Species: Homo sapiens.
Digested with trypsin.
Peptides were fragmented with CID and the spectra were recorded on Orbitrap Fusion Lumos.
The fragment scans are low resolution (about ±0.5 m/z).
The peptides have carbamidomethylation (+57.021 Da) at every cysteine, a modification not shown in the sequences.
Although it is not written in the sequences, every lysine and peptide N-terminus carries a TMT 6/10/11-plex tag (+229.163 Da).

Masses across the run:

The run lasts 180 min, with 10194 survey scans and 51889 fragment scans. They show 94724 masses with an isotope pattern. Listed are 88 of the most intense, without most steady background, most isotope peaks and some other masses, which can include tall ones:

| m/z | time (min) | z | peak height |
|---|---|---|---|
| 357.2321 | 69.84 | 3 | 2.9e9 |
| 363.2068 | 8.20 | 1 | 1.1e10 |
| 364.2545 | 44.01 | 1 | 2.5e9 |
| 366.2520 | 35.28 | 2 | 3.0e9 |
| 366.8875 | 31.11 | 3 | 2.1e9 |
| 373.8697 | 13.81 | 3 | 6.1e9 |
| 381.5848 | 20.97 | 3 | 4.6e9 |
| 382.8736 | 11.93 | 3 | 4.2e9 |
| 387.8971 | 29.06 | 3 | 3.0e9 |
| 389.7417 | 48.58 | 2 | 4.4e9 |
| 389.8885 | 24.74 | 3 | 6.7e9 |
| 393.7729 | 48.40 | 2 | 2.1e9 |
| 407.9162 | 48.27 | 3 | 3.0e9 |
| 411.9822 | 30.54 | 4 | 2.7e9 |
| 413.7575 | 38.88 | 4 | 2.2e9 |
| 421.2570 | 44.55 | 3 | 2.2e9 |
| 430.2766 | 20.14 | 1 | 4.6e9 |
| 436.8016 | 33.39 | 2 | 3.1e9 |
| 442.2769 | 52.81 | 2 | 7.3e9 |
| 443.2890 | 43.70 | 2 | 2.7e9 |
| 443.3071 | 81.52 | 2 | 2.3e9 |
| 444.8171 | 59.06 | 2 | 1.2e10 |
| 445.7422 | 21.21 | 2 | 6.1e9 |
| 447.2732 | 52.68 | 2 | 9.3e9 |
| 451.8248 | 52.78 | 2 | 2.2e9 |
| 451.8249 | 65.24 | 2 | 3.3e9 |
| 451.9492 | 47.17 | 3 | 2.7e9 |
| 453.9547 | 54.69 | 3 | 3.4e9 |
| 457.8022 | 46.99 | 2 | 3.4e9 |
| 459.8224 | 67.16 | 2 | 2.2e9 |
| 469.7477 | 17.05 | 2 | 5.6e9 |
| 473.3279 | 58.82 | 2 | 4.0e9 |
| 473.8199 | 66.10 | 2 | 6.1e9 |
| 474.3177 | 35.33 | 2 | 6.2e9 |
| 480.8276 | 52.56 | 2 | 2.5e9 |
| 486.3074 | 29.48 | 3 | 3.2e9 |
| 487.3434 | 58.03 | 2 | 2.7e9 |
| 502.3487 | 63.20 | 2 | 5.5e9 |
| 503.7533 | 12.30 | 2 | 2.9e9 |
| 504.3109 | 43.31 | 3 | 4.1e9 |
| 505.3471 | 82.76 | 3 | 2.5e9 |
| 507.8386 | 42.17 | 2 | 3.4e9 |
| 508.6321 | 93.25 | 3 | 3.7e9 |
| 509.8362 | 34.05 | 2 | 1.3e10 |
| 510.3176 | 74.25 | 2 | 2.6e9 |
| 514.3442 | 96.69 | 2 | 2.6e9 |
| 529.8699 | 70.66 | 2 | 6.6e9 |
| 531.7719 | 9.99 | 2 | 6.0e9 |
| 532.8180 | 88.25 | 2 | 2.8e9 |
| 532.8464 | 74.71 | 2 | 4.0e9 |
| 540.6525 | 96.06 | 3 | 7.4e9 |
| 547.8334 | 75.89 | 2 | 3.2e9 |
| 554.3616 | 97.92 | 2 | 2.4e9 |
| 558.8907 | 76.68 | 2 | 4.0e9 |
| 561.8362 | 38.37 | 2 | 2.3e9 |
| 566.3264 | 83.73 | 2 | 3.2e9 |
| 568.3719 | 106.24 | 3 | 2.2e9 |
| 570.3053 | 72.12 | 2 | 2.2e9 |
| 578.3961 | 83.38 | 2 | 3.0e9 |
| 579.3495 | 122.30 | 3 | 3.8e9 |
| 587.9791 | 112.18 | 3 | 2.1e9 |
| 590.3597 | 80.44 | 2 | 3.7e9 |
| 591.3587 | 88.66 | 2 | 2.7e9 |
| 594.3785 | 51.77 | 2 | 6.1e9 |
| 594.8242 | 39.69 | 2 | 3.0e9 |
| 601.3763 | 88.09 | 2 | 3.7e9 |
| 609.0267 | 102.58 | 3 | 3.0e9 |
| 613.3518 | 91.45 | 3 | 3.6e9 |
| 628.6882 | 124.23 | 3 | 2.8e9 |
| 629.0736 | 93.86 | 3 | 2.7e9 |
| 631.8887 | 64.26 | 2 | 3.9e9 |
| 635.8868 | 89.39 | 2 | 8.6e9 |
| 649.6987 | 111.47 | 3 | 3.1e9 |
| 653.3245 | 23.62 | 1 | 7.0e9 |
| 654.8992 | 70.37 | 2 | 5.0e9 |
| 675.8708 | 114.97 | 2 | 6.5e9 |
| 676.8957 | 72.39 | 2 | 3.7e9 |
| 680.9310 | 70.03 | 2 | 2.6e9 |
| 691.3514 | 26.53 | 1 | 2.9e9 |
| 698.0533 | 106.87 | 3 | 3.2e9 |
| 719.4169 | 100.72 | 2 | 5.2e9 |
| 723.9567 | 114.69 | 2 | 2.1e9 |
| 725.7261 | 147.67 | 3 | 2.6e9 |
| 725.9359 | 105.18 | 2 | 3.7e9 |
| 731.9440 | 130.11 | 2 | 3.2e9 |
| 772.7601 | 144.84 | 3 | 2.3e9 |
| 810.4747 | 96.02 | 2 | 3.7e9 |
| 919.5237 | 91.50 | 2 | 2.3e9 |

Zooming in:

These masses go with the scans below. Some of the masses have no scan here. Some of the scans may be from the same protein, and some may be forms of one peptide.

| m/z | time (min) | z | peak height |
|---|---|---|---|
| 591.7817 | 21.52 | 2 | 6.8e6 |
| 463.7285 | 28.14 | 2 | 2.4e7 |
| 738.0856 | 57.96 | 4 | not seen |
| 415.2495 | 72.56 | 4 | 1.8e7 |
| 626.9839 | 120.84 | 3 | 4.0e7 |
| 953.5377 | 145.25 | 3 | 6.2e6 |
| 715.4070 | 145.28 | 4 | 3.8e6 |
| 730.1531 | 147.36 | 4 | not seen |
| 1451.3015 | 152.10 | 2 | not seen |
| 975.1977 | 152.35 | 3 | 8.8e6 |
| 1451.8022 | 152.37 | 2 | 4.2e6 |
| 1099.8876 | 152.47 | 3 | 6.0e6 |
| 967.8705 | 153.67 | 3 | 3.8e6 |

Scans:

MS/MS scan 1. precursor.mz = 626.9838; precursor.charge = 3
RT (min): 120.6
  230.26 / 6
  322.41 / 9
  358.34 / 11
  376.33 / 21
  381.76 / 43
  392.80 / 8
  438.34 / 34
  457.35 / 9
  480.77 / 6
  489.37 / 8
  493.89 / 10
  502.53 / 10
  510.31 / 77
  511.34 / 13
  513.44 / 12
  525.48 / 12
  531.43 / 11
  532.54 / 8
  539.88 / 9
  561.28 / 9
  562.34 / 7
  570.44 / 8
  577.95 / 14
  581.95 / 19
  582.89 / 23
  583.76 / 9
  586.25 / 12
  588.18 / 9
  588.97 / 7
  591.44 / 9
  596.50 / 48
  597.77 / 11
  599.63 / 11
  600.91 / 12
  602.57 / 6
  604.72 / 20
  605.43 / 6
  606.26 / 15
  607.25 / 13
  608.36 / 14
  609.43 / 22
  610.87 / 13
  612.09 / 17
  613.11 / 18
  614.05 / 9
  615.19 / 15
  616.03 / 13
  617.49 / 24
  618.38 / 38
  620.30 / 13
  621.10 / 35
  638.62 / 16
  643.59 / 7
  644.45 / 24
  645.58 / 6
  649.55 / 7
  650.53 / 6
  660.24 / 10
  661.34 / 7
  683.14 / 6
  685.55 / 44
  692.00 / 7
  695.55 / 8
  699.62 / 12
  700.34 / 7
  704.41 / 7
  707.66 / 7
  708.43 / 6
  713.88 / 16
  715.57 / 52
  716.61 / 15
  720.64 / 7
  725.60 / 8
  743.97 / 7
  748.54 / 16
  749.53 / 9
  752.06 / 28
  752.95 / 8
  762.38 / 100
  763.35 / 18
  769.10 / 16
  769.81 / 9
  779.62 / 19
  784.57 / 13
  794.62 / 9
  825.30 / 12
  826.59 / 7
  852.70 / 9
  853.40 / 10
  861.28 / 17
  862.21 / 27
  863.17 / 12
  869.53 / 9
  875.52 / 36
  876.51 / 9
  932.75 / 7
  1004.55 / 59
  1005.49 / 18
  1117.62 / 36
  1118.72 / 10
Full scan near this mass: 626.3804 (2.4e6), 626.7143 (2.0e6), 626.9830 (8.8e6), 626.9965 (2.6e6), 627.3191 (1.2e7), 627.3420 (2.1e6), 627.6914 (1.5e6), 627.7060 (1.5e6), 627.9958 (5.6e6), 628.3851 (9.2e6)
Fragment ions:
510.31 → y4
762.38 → y6
381.76 → y6^2
438.34 → y7^2
582.89 → y9^2
618.38 → y10^2
769.10 → y13^2
531.43 → b3
644.45 → b4
715.57 → b5
1117.62 → b8
685.55 → b10^2
713.88 → b11^2
779.62 → b12^2
493.89 → b7-H2O^2 or y8-H2O^2
875.52 → b6 or y7
1004.55 → y8 or b7
621.10 → precursor-H2O^3
511.34 → y4 iso1
645.58 → b4 iso1
716.61 → b5 iso1
763.35 → y6 iso1
1118.72 → b8 iso1
Likeliest peptide: ITSLACEIHDGMFR - 99%
Source protein: Membrane-bound glycerophospholipid O-acyltransferase 2 (MBOAT2, Q6ZWT7)

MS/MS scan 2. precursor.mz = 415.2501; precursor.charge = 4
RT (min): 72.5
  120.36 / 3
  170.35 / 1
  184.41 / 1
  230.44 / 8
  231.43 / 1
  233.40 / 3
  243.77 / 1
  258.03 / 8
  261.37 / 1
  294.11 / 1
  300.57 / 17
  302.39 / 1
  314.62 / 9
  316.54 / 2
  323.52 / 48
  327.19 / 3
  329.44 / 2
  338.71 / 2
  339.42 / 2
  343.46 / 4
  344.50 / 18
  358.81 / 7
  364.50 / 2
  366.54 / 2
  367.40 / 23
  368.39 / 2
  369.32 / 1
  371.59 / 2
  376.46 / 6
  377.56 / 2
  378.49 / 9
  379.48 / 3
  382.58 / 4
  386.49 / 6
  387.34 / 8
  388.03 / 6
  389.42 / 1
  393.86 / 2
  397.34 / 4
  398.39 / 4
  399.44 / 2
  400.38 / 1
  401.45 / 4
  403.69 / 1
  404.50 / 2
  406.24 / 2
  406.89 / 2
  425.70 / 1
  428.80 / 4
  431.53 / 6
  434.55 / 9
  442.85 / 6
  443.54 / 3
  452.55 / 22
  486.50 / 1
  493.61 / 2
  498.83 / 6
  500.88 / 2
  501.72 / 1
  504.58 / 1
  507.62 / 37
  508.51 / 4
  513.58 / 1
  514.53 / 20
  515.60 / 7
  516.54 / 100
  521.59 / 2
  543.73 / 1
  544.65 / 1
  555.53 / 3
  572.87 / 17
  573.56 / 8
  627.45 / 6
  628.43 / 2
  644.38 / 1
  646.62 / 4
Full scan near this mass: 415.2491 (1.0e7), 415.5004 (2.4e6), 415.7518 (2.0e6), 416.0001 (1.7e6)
Fragment ions:
376.46 → y1
323.52 → y3^2
388.03 → y4^2
452.55 → y5^2
516.54 → y6^2
572.87 → y7^2
646.62 → y8^2
367.40 → b1
314.62 → b3^2
378.49 → b4^2
507.62 → b6^2
514.53 → b2 or y2-H2O
120.36 → imm(F)
368.39 → b1 iso1
377.56 → y1 iso1
Likeliest peptide: HFLQEELRK - 95%
Source protein: GRAM domain-containing protein 4 (GRAMD4, Q6IC98)

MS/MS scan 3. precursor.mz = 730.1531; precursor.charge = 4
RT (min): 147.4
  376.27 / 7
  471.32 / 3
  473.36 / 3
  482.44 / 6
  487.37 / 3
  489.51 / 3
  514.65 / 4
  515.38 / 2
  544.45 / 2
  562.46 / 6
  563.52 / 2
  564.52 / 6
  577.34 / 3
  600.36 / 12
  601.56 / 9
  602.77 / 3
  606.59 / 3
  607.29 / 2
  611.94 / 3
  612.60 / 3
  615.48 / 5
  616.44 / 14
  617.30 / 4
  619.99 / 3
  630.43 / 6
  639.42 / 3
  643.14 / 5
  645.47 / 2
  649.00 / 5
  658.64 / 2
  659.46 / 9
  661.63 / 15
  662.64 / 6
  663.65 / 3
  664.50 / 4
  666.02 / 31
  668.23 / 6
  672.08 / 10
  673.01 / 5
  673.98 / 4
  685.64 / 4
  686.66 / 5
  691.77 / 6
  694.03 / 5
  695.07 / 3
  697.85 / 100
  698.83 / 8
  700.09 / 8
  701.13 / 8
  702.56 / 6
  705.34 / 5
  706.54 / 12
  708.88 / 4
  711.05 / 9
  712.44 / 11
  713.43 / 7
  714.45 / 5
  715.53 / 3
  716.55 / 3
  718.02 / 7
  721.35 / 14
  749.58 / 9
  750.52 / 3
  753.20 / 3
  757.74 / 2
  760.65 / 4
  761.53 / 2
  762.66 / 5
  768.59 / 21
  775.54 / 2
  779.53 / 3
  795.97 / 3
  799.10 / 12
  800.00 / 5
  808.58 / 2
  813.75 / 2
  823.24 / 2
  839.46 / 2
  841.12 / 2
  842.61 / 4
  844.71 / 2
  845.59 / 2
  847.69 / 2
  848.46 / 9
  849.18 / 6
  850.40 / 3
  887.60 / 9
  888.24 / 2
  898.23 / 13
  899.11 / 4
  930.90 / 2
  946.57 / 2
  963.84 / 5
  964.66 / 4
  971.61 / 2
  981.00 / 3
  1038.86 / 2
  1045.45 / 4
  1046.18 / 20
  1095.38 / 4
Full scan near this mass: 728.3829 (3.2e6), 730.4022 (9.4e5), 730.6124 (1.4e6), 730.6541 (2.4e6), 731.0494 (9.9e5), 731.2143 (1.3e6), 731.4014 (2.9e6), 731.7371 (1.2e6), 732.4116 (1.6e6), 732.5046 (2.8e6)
Fragment ions:
376.27 → y1
661.63 → y9^2
711.05 → y10^2
971.61 → b8
700.09 → b13^2
749.58 → b14^2
799.10 → b15^2
898.23 → b17^2
712.44 → b5-H2O
848.46 → b16^2 or y5-H2O
713.43 → b5-H2O iso1
Likeliest peptide: GLLCGLGAGVAEAVVVVCPM(+15.99)ETIK - 90%
Source protein: Tricarboxylate transport protein, mitochondrial (SLC25A1, P53007)

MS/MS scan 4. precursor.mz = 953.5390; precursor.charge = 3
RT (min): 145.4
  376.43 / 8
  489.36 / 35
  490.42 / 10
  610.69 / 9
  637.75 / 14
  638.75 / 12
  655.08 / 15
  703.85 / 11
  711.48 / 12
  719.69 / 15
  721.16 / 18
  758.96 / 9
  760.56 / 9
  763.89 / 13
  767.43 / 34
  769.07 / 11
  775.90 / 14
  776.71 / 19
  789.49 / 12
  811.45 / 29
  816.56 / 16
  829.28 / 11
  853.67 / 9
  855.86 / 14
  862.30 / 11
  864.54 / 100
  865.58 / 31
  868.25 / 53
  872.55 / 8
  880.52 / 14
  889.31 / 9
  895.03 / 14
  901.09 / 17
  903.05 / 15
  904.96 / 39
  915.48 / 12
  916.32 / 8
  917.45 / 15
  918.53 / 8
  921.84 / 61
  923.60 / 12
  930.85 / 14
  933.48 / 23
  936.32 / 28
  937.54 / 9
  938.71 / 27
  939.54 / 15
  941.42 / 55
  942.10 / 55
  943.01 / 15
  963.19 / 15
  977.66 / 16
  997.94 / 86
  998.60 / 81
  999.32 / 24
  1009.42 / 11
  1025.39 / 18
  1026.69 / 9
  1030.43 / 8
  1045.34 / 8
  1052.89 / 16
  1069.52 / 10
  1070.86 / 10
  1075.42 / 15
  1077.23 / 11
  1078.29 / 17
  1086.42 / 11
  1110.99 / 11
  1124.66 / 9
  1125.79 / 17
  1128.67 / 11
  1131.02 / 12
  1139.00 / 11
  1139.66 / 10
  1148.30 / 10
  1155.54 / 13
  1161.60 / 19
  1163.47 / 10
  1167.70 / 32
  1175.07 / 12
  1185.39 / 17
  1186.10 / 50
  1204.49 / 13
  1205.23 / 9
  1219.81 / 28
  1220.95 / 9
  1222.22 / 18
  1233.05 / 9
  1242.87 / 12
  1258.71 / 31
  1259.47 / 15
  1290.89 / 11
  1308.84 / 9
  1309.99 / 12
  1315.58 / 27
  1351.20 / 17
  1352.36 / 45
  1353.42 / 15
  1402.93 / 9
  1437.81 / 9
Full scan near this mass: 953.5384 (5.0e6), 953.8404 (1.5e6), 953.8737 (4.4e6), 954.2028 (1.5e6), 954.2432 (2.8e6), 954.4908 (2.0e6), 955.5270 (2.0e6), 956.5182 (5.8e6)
Fragment ions:
376.43 → y1
489.36 → y2
767.43 → y4
864.54 → y5
977.66 → y6
1124.66 → y7
1437.81 → y10
719.69 → y10^2
904.96 → y13^2
1026.69 → y15^2
711.48 → b11^2
811.45 → b13^2
868.25 → b14^2
941.42 → b15^2
997.94 → b16^2
1186.10 → b19^2
789.49 → b6-H2O
655.08 → b10^2 or y9^2
775.90 → y11^2 or b12^2
1308.84 → y9 or b10
490.42 → y2 iso1
865.58 → y5 iso1
Likeliest peptide: PAQPALSREELEALFLPYDLK - 99%
Source protein: RNA cytidine acetyltransferase (NAT10, Q9H0A0)

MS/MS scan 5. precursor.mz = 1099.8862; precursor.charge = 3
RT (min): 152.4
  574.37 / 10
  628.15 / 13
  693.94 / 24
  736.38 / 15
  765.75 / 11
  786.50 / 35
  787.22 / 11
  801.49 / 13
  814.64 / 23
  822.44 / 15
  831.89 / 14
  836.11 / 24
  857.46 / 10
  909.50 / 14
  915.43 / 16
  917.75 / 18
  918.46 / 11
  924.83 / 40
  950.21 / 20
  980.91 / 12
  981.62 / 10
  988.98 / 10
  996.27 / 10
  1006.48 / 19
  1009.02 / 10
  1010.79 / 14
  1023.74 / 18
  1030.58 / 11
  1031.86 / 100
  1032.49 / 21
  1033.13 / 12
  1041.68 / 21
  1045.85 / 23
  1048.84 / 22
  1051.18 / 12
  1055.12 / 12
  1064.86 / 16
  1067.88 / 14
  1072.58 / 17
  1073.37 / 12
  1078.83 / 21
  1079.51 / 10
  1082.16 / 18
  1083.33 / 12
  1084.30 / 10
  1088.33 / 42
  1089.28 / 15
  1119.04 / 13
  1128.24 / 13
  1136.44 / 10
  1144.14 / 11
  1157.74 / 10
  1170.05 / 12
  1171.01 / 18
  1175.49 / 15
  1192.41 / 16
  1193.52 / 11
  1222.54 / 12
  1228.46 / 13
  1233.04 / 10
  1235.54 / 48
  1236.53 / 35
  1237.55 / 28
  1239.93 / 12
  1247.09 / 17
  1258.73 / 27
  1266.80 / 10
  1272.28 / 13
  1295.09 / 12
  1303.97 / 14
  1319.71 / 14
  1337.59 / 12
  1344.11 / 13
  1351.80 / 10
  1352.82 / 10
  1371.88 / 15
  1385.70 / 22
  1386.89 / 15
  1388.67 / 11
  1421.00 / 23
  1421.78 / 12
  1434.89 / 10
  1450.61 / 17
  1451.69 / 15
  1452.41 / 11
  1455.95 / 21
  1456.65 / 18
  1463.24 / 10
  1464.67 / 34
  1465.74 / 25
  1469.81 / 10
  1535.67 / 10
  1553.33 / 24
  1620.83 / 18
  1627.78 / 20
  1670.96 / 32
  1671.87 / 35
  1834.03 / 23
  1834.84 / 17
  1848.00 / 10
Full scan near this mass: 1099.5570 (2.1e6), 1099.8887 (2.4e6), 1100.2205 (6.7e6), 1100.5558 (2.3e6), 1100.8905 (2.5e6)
Fragment ions:
1464.67 → y13
1627.78 → y14
814.64 → y14^2
1157.74 → b9
786.50 → b12^2
1670.96 → b13
836.11 → b13^2
1834.03 → b14
917.75 → b14^2
1465.74 → y13 iso1
1671.87 → b13 iso1
1834.84 → b14 iso1
Likeliest peptide: IPIIVGDYGPMWVYPTSTFDCVVADPR - 90%
Source protein: Sorting nexin-9 (SNX9, Q9Y5X1)

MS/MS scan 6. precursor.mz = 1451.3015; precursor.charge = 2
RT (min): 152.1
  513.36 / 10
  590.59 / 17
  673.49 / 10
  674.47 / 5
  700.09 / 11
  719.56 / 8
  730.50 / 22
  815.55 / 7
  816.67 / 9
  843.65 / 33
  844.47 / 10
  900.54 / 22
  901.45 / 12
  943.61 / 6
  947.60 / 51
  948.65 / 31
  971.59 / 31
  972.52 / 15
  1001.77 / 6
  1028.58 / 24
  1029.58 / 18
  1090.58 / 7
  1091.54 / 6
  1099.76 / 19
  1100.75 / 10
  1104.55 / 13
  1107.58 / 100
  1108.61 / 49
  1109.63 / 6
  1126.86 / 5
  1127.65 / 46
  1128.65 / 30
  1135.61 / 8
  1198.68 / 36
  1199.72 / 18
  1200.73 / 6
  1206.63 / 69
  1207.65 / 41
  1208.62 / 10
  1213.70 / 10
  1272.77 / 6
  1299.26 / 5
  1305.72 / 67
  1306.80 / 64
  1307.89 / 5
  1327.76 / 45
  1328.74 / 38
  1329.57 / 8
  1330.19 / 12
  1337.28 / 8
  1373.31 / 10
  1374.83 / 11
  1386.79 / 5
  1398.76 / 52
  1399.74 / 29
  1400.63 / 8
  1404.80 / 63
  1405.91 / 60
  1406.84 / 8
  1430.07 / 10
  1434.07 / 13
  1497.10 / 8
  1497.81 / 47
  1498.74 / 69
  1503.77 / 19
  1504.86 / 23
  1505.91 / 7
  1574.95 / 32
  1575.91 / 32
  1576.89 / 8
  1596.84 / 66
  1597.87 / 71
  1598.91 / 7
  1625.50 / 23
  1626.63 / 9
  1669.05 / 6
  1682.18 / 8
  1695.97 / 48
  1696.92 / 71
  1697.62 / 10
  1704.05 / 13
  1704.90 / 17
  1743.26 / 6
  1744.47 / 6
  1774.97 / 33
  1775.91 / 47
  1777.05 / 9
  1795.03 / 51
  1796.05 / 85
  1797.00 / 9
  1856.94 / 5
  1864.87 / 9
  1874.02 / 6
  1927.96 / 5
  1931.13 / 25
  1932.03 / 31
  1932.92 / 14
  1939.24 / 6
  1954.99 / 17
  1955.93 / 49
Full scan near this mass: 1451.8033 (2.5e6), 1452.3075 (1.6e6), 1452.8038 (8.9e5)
Fragment ions:
590.59 → y3
719.56 → y4
947.60 → y6
1107.58 → y7
1206.63 → y8
1305.72 → y9
1404.80 → y10
1503.77 → y11
1574.95 → y12
1704.05 → y13
1774.97 → y14
1874.02 → y15
1931.13 → y16
1001.77 → y17^2
513.36 → b3
673.49 → b4
730.50 → b5
843.65 → b6
900.54 → b7
971.59 → b8
1028.58 → b9
1127.65 → b10
1198.68 → b11
1327.76 → b12
1398.76 → b13
1497.81 → b14
1596.84 → b15
1695.97 → b16
1795.03 → b17
1954.99 → b18
1090.58 → y7-NH3
1386.79 → y10-H2O
1856.94 → y15-NH3
1299.26 → y23-H2O^2
815.55 → a6
943.61 → a8
674.47 → b4 iso1
844.47 → b6 iso1
901.45 → b7 iso1
948.65 → y6 iso1
972.52 → b8 iso1
1029.58 → b9 iso1
1091.54 → y7-NH3 iso1
1108.61 → y7 iso1
1128.65 → b10 iso1
1199.72 → b11 iso1
1207.65 → y8 iso1
1306.80 → y9 iso1
1328.74 → b12 iso1
1399.74 → b13 iso1
1405.91 → y10 iso1
1575.91 → y12 iso1
1597.87 → b15 iso1
1704.90 → y13 iso1
1932.03 → y16 iso1
Likeliest peptide: GLLCGLGAGVAEAVVVVCPMETIK - 99%
Source protein: Tricarboxylate transport protein, mitochondrial (SLC25A1, P53007)

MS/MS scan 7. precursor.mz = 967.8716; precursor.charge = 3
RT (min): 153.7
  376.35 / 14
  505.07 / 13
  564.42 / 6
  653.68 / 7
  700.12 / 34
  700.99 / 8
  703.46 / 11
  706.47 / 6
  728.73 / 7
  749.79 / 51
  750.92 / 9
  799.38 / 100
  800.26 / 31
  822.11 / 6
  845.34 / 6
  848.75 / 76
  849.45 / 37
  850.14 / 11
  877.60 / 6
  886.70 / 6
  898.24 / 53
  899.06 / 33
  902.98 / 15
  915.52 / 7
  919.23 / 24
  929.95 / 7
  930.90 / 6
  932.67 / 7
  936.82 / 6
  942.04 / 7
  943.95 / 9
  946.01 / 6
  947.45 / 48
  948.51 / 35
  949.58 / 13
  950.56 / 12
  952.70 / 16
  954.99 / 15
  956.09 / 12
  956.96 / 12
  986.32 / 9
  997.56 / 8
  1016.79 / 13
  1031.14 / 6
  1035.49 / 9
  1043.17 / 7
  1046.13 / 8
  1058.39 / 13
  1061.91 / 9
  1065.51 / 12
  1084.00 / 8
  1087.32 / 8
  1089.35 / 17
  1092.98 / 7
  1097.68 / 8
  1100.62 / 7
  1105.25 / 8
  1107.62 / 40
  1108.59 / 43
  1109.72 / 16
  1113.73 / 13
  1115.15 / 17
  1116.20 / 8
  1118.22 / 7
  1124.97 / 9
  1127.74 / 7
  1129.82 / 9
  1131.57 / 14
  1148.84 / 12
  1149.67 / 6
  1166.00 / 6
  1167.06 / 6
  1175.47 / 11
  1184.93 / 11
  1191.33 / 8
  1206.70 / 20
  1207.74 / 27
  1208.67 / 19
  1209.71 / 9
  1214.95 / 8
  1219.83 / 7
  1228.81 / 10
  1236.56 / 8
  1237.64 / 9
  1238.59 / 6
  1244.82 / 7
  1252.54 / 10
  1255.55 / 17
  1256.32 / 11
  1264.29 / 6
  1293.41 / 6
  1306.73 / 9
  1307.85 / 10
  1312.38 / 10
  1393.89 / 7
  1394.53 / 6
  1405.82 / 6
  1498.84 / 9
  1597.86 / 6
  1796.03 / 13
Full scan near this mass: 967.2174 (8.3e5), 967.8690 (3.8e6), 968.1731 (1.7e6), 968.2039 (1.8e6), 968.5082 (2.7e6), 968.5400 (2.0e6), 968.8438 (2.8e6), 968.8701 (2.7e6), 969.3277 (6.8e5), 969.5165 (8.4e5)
Same neutral mass as scan 6, at another charge, but 2 min later. Shared peaks include scan 6's b10, y6, y7 and y8.
Fragment ions:
376.35 → y1
947.45 → y6
1107.62 → y7
1206.70 → y8
653.68 → y9^2
1115.15 → y20^2
1127.74 → b10
700.12 → b13^2
749.79 → b14^2
799.38 → b15^2
848.75 → b16^2
898.24 → b17^2
948.51 → y6 iso1
Likeliest peptide: GLLCGLGAGVAEAVVVVCPMETIK - 90%
Source protein: Tricarboxylate transport protein, mitochondrial (SLC25A1, P53007)

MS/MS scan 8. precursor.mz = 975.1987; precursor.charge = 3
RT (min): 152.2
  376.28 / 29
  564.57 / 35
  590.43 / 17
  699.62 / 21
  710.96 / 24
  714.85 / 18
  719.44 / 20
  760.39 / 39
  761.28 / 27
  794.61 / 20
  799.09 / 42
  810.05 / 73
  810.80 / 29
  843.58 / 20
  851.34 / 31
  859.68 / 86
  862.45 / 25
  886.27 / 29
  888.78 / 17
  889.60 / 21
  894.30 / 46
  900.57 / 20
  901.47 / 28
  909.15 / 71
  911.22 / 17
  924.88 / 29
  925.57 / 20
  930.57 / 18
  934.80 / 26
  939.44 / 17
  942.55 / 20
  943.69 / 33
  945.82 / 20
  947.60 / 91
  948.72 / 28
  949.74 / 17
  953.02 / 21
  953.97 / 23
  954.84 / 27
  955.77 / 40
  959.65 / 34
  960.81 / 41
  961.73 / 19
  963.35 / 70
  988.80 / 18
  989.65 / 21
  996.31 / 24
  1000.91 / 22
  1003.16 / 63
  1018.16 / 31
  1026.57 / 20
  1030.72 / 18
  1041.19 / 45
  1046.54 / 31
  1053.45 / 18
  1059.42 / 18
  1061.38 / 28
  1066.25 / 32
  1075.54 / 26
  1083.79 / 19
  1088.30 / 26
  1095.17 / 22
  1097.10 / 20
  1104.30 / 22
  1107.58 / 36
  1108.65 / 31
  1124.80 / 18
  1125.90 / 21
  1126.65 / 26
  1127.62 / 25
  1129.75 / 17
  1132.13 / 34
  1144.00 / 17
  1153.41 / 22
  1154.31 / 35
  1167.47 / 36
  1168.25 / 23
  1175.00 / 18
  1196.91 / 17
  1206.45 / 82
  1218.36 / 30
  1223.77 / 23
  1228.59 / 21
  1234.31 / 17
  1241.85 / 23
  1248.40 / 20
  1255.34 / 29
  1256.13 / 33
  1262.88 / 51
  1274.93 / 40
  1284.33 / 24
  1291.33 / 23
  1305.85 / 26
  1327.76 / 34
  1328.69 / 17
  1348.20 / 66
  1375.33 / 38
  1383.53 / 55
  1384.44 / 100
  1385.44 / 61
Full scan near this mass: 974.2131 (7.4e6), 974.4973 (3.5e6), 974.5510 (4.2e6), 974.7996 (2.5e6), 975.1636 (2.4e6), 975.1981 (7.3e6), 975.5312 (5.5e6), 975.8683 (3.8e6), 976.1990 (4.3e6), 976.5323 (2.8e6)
Fragment ions: no assignments
Likeliest peptide: not identified

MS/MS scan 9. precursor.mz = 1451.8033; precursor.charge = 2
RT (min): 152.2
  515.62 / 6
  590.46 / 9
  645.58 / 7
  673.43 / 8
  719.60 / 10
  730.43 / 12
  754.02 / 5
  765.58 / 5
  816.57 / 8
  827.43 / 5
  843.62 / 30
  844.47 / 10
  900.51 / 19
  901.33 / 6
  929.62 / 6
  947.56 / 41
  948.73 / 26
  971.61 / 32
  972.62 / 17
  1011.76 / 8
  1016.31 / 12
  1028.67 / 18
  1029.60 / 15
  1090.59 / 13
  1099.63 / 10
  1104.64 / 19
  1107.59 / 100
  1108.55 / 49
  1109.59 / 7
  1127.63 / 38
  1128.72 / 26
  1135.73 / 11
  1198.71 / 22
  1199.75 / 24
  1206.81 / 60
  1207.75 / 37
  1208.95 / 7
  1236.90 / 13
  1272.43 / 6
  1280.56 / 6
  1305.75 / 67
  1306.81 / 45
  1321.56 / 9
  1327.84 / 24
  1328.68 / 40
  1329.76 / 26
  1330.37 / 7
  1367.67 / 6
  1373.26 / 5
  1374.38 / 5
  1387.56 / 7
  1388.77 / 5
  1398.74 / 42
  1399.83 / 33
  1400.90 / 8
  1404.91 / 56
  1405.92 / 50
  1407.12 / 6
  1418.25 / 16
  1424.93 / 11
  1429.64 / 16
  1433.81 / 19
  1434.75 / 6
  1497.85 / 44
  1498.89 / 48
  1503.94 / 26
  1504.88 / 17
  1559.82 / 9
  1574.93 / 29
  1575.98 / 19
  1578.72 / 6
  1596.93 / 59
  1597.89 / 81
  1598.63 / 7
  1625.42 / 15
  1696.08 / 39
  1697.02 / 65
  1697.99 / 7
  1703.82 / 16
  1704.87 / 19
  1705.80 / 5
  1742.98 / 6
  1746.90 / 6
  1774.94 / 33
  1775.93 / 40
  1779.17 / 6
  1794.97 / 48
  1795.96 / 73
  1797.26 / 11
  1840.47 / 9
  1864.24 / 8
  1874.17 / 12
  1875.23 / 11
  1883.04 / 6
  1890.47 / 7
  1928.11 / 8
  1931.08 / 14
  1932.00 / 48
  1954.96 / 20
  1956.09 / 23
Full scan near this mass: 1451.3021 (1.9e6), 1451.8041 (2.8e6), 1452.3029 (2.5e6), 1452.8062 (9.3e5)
Fragment ions:
590.46 → y3
719.60 → y4
947.56 → y6
1107.59 → y7
1206.81 → y8
1305.75 → y9
1404.91 → y10
1503.94 → y11
1574.93 → y12
1703.82 → y13
1774.94 → y14
1874.17 → y15
1931.08 → y16
673.43 → b4
730.43 → b5
900.51 → b7
971.61 → b8
1028.67 → b9
1127.63 → b10
1198.71 → b11
1327.84 → b12
1398.74 → b13
1497.85 → b14
1596.93 → b15
1696.08 → b16
1794.97 → b17
1954.96 → b18
929.62 → y6-H2O
1090.59 → y7-NH3
1099.63 → a10
843.62 → b6 or y13-H2O^2
901.33 → b7 iso1
948.73 → y6 iso1
972.62 → b8 iso1
1108.55 → y7 iso1
1128.72 → b10 iso1
1207.75 → y8 iso1
1306.81 → y9 iso1
1399.83 → b13 iso1
1405.92 → y10 iso1
1498.89 → b14 iso1
1504.88 → y11 iso1
1575.98 → y12 iso1
1704.87 → y13 iso1
1775.93 → y14 iso1
1875.23 → y15 iso1
1956.09 → b18 iso1
Likeliest peptide: GLLCGLGAGVAEAVVVVCPMETIK as its M+1 isotope - 99%
Source protein: Tricarboxylate transport protein, mitochondrial (SLC25A1, P53007)

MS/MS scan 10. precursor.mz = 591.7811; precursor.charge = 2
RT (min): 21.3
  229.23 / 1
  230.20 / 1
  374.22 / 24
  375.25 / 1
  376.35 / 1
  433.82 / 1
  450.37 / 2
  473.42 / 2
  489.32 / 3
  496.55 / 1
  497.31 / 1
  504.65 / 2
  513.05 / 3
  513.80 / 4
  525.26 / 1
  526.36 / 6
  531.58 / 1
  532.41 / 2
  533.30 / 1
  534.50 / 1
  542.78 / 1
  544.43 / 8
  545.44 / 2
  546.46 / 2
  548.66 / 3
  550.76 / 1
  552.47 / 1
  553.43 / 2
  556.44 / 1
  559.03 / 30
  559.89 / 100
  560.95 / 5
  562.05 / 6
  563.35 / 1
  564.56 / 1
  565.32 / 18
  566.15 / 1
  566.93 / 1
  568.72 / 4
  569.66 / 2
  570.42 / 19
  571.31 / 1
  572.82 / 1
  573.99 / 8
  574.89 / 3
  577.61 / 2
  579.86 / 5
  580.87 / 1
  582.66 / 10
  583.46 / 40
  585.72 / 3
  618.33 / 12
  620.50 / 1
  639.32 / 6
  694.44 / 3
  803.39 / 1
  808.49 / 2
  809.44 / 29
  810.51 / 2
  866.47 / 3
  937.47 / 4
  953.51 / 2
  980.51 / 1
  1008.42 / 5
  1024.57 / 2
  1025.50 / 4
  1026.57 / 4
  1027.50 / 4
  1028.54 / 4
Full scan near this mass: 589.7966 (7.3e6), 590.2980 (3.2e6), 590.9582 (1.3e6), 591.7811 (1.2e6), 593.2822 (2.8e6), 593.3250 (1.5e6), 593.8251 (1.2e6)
Fragment ions:
374.22 → y4
489.32 → y5
618.33 → y6
565.32 → b3
694.44 → b4
809.44 → b5
866.47 → b6
937.47 → b7
1008.42 → b8
582.66 → precursor-H2O^2
375.25 → y4 iso1
566.15 → b3 iso1
810.51 → b5 iso1
Likeliest peptide: GYDEN(+0.98)GAAR - 99%
Source protein: Membrane-bound glycerophospholipid O-acyltransferase 2 (MBOAT2, Q6ZWT7)

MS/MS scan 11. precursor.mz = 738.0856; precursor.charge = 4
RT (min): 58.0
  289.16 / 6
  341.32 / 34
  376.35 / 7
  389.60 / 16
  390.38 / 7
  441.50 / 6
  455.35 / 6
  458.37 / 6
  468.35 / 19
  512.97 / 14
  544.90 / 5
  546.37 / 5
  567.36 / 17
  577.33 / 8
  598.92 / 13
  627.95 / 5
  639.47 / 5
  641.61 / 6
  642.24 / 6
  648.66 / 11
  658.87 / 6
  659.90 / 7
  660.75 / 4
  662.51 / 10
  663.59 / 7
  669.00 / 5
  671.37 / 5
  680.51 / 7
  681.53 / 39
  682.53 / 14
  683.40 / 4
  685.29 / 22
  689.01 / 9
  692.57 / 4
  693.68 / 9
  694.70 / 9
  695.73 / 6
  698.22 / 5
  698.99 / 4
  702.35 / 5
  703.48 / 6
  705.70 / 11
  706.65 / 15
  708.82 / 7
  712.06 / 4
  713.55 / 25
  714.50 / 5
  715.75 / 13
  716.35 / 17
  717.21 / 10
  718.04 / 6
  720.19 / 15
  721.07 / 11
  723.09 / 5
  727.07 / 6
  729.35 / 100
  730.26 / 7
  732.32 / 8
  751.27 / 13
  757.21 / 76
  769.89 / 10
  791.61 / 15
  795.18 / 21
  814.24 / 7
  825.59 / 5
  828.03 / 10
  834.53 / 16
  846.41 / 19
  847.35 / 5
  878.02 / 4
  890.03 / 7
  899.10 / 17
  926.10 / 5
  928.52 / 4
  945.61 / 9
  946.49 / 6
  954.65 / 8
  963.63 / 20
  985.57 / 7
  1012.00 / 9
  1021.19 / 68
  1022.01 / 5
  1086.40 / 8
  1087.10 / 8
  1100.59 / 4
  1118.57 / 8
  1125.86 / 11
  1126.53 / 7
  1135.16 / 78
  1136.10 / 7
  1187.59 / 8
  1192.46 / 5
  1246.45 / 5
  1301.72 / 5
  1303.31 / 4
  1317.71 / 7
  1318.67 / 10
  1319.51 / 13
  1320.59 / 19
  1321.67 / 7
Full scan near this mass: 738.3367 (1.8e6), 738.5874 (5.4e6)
Fragment ions:
289.16 → y2
546.37 → y4
732.32 → y6
846.41 → y7
945.61 → y8
598.92 → y10^2
648.66 → y11^2
769.89 → y13^2
834.53 → y14^2
899.10 → y15^2
963.63 → y16^2
1021.19 → y17^2
1086.40 → y18^2
1135.16 → y19^2
757.21 → y19^3
795.18 → y20^3
468.35 → b2
567.36 → b3
681.53 → b4
341.32 → b4^2
512.97 → b7^2
577.33 → b8^2
706.65 → b10^2
828.03 → b12^2
1012.00 → y17-H2O^2
682.53 → b4 iso1
847.35 → y7 iso1
946.49 → y8 iso1
Likeliest peptide: THVNPMDEEENEVNHVNGEQENR - 99%
Source protein: WD repeat-containing protein 48 (WDR48, Q8TAF3)

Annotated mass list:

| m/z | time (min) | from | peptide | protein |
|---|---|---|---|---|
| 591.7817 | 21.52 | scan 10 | GYDEN(+0.98)GAAR | MBOAT2 |
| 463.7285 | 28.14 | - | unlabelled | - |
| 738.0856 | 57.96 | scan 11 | THVNPMDEEENEVNHVNGEQENR | WDR48 |
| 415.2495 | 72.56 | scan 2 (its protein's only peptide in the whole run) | HFLQEELRK | GRAMD4 (rests on one peptide) |
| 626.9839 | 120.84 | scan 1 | ITSLACEIHDGMFR | MBOAT2 |
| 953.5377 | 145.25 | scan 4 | PAQPALSREELEALFLPYDLK | NAT10 |
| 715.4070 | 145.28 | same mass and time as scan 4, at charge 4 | PAQPALSREELEALFLPYDLK | NAT10 |
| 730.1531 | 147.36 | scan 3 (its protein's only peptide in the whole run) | GLLCGLGAGVAEAVVVVCPM(+15.99)ETIK | SLC25A1 (rests on one peptide) |
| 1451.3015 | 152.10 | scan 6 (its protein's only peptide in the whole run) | GLLCGLGAGVAEAVVVVCPMETIK | SLC25A1 (rests on one peptide) |
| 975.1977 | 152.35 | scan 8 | unlabelled | - |
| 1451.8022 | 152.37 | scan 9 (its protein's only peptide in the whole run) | GLLCGLGAGVAEAVVVVCPMETIK as its M+1 isotope | SLC25A1 (rests on one peptide) |
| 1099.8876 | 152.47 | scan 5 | IPIIVGDYGPMWVYPTSTFDCVVADPR | SNX9 |
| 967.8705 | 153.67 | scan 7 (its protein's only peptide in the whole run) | GLLCGLGAGVAEAVVVVCPMETIK | SLC25A1 (rests on one peptide) |

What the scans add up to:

- Scans 1 and 10: 2 peptides of Membrane-bound glycerophospholipid O-acyltransferase 2 (MBOAT2, Q6ZWT7). These scans cover residues 141-154 and 308-316 of its 520 residues.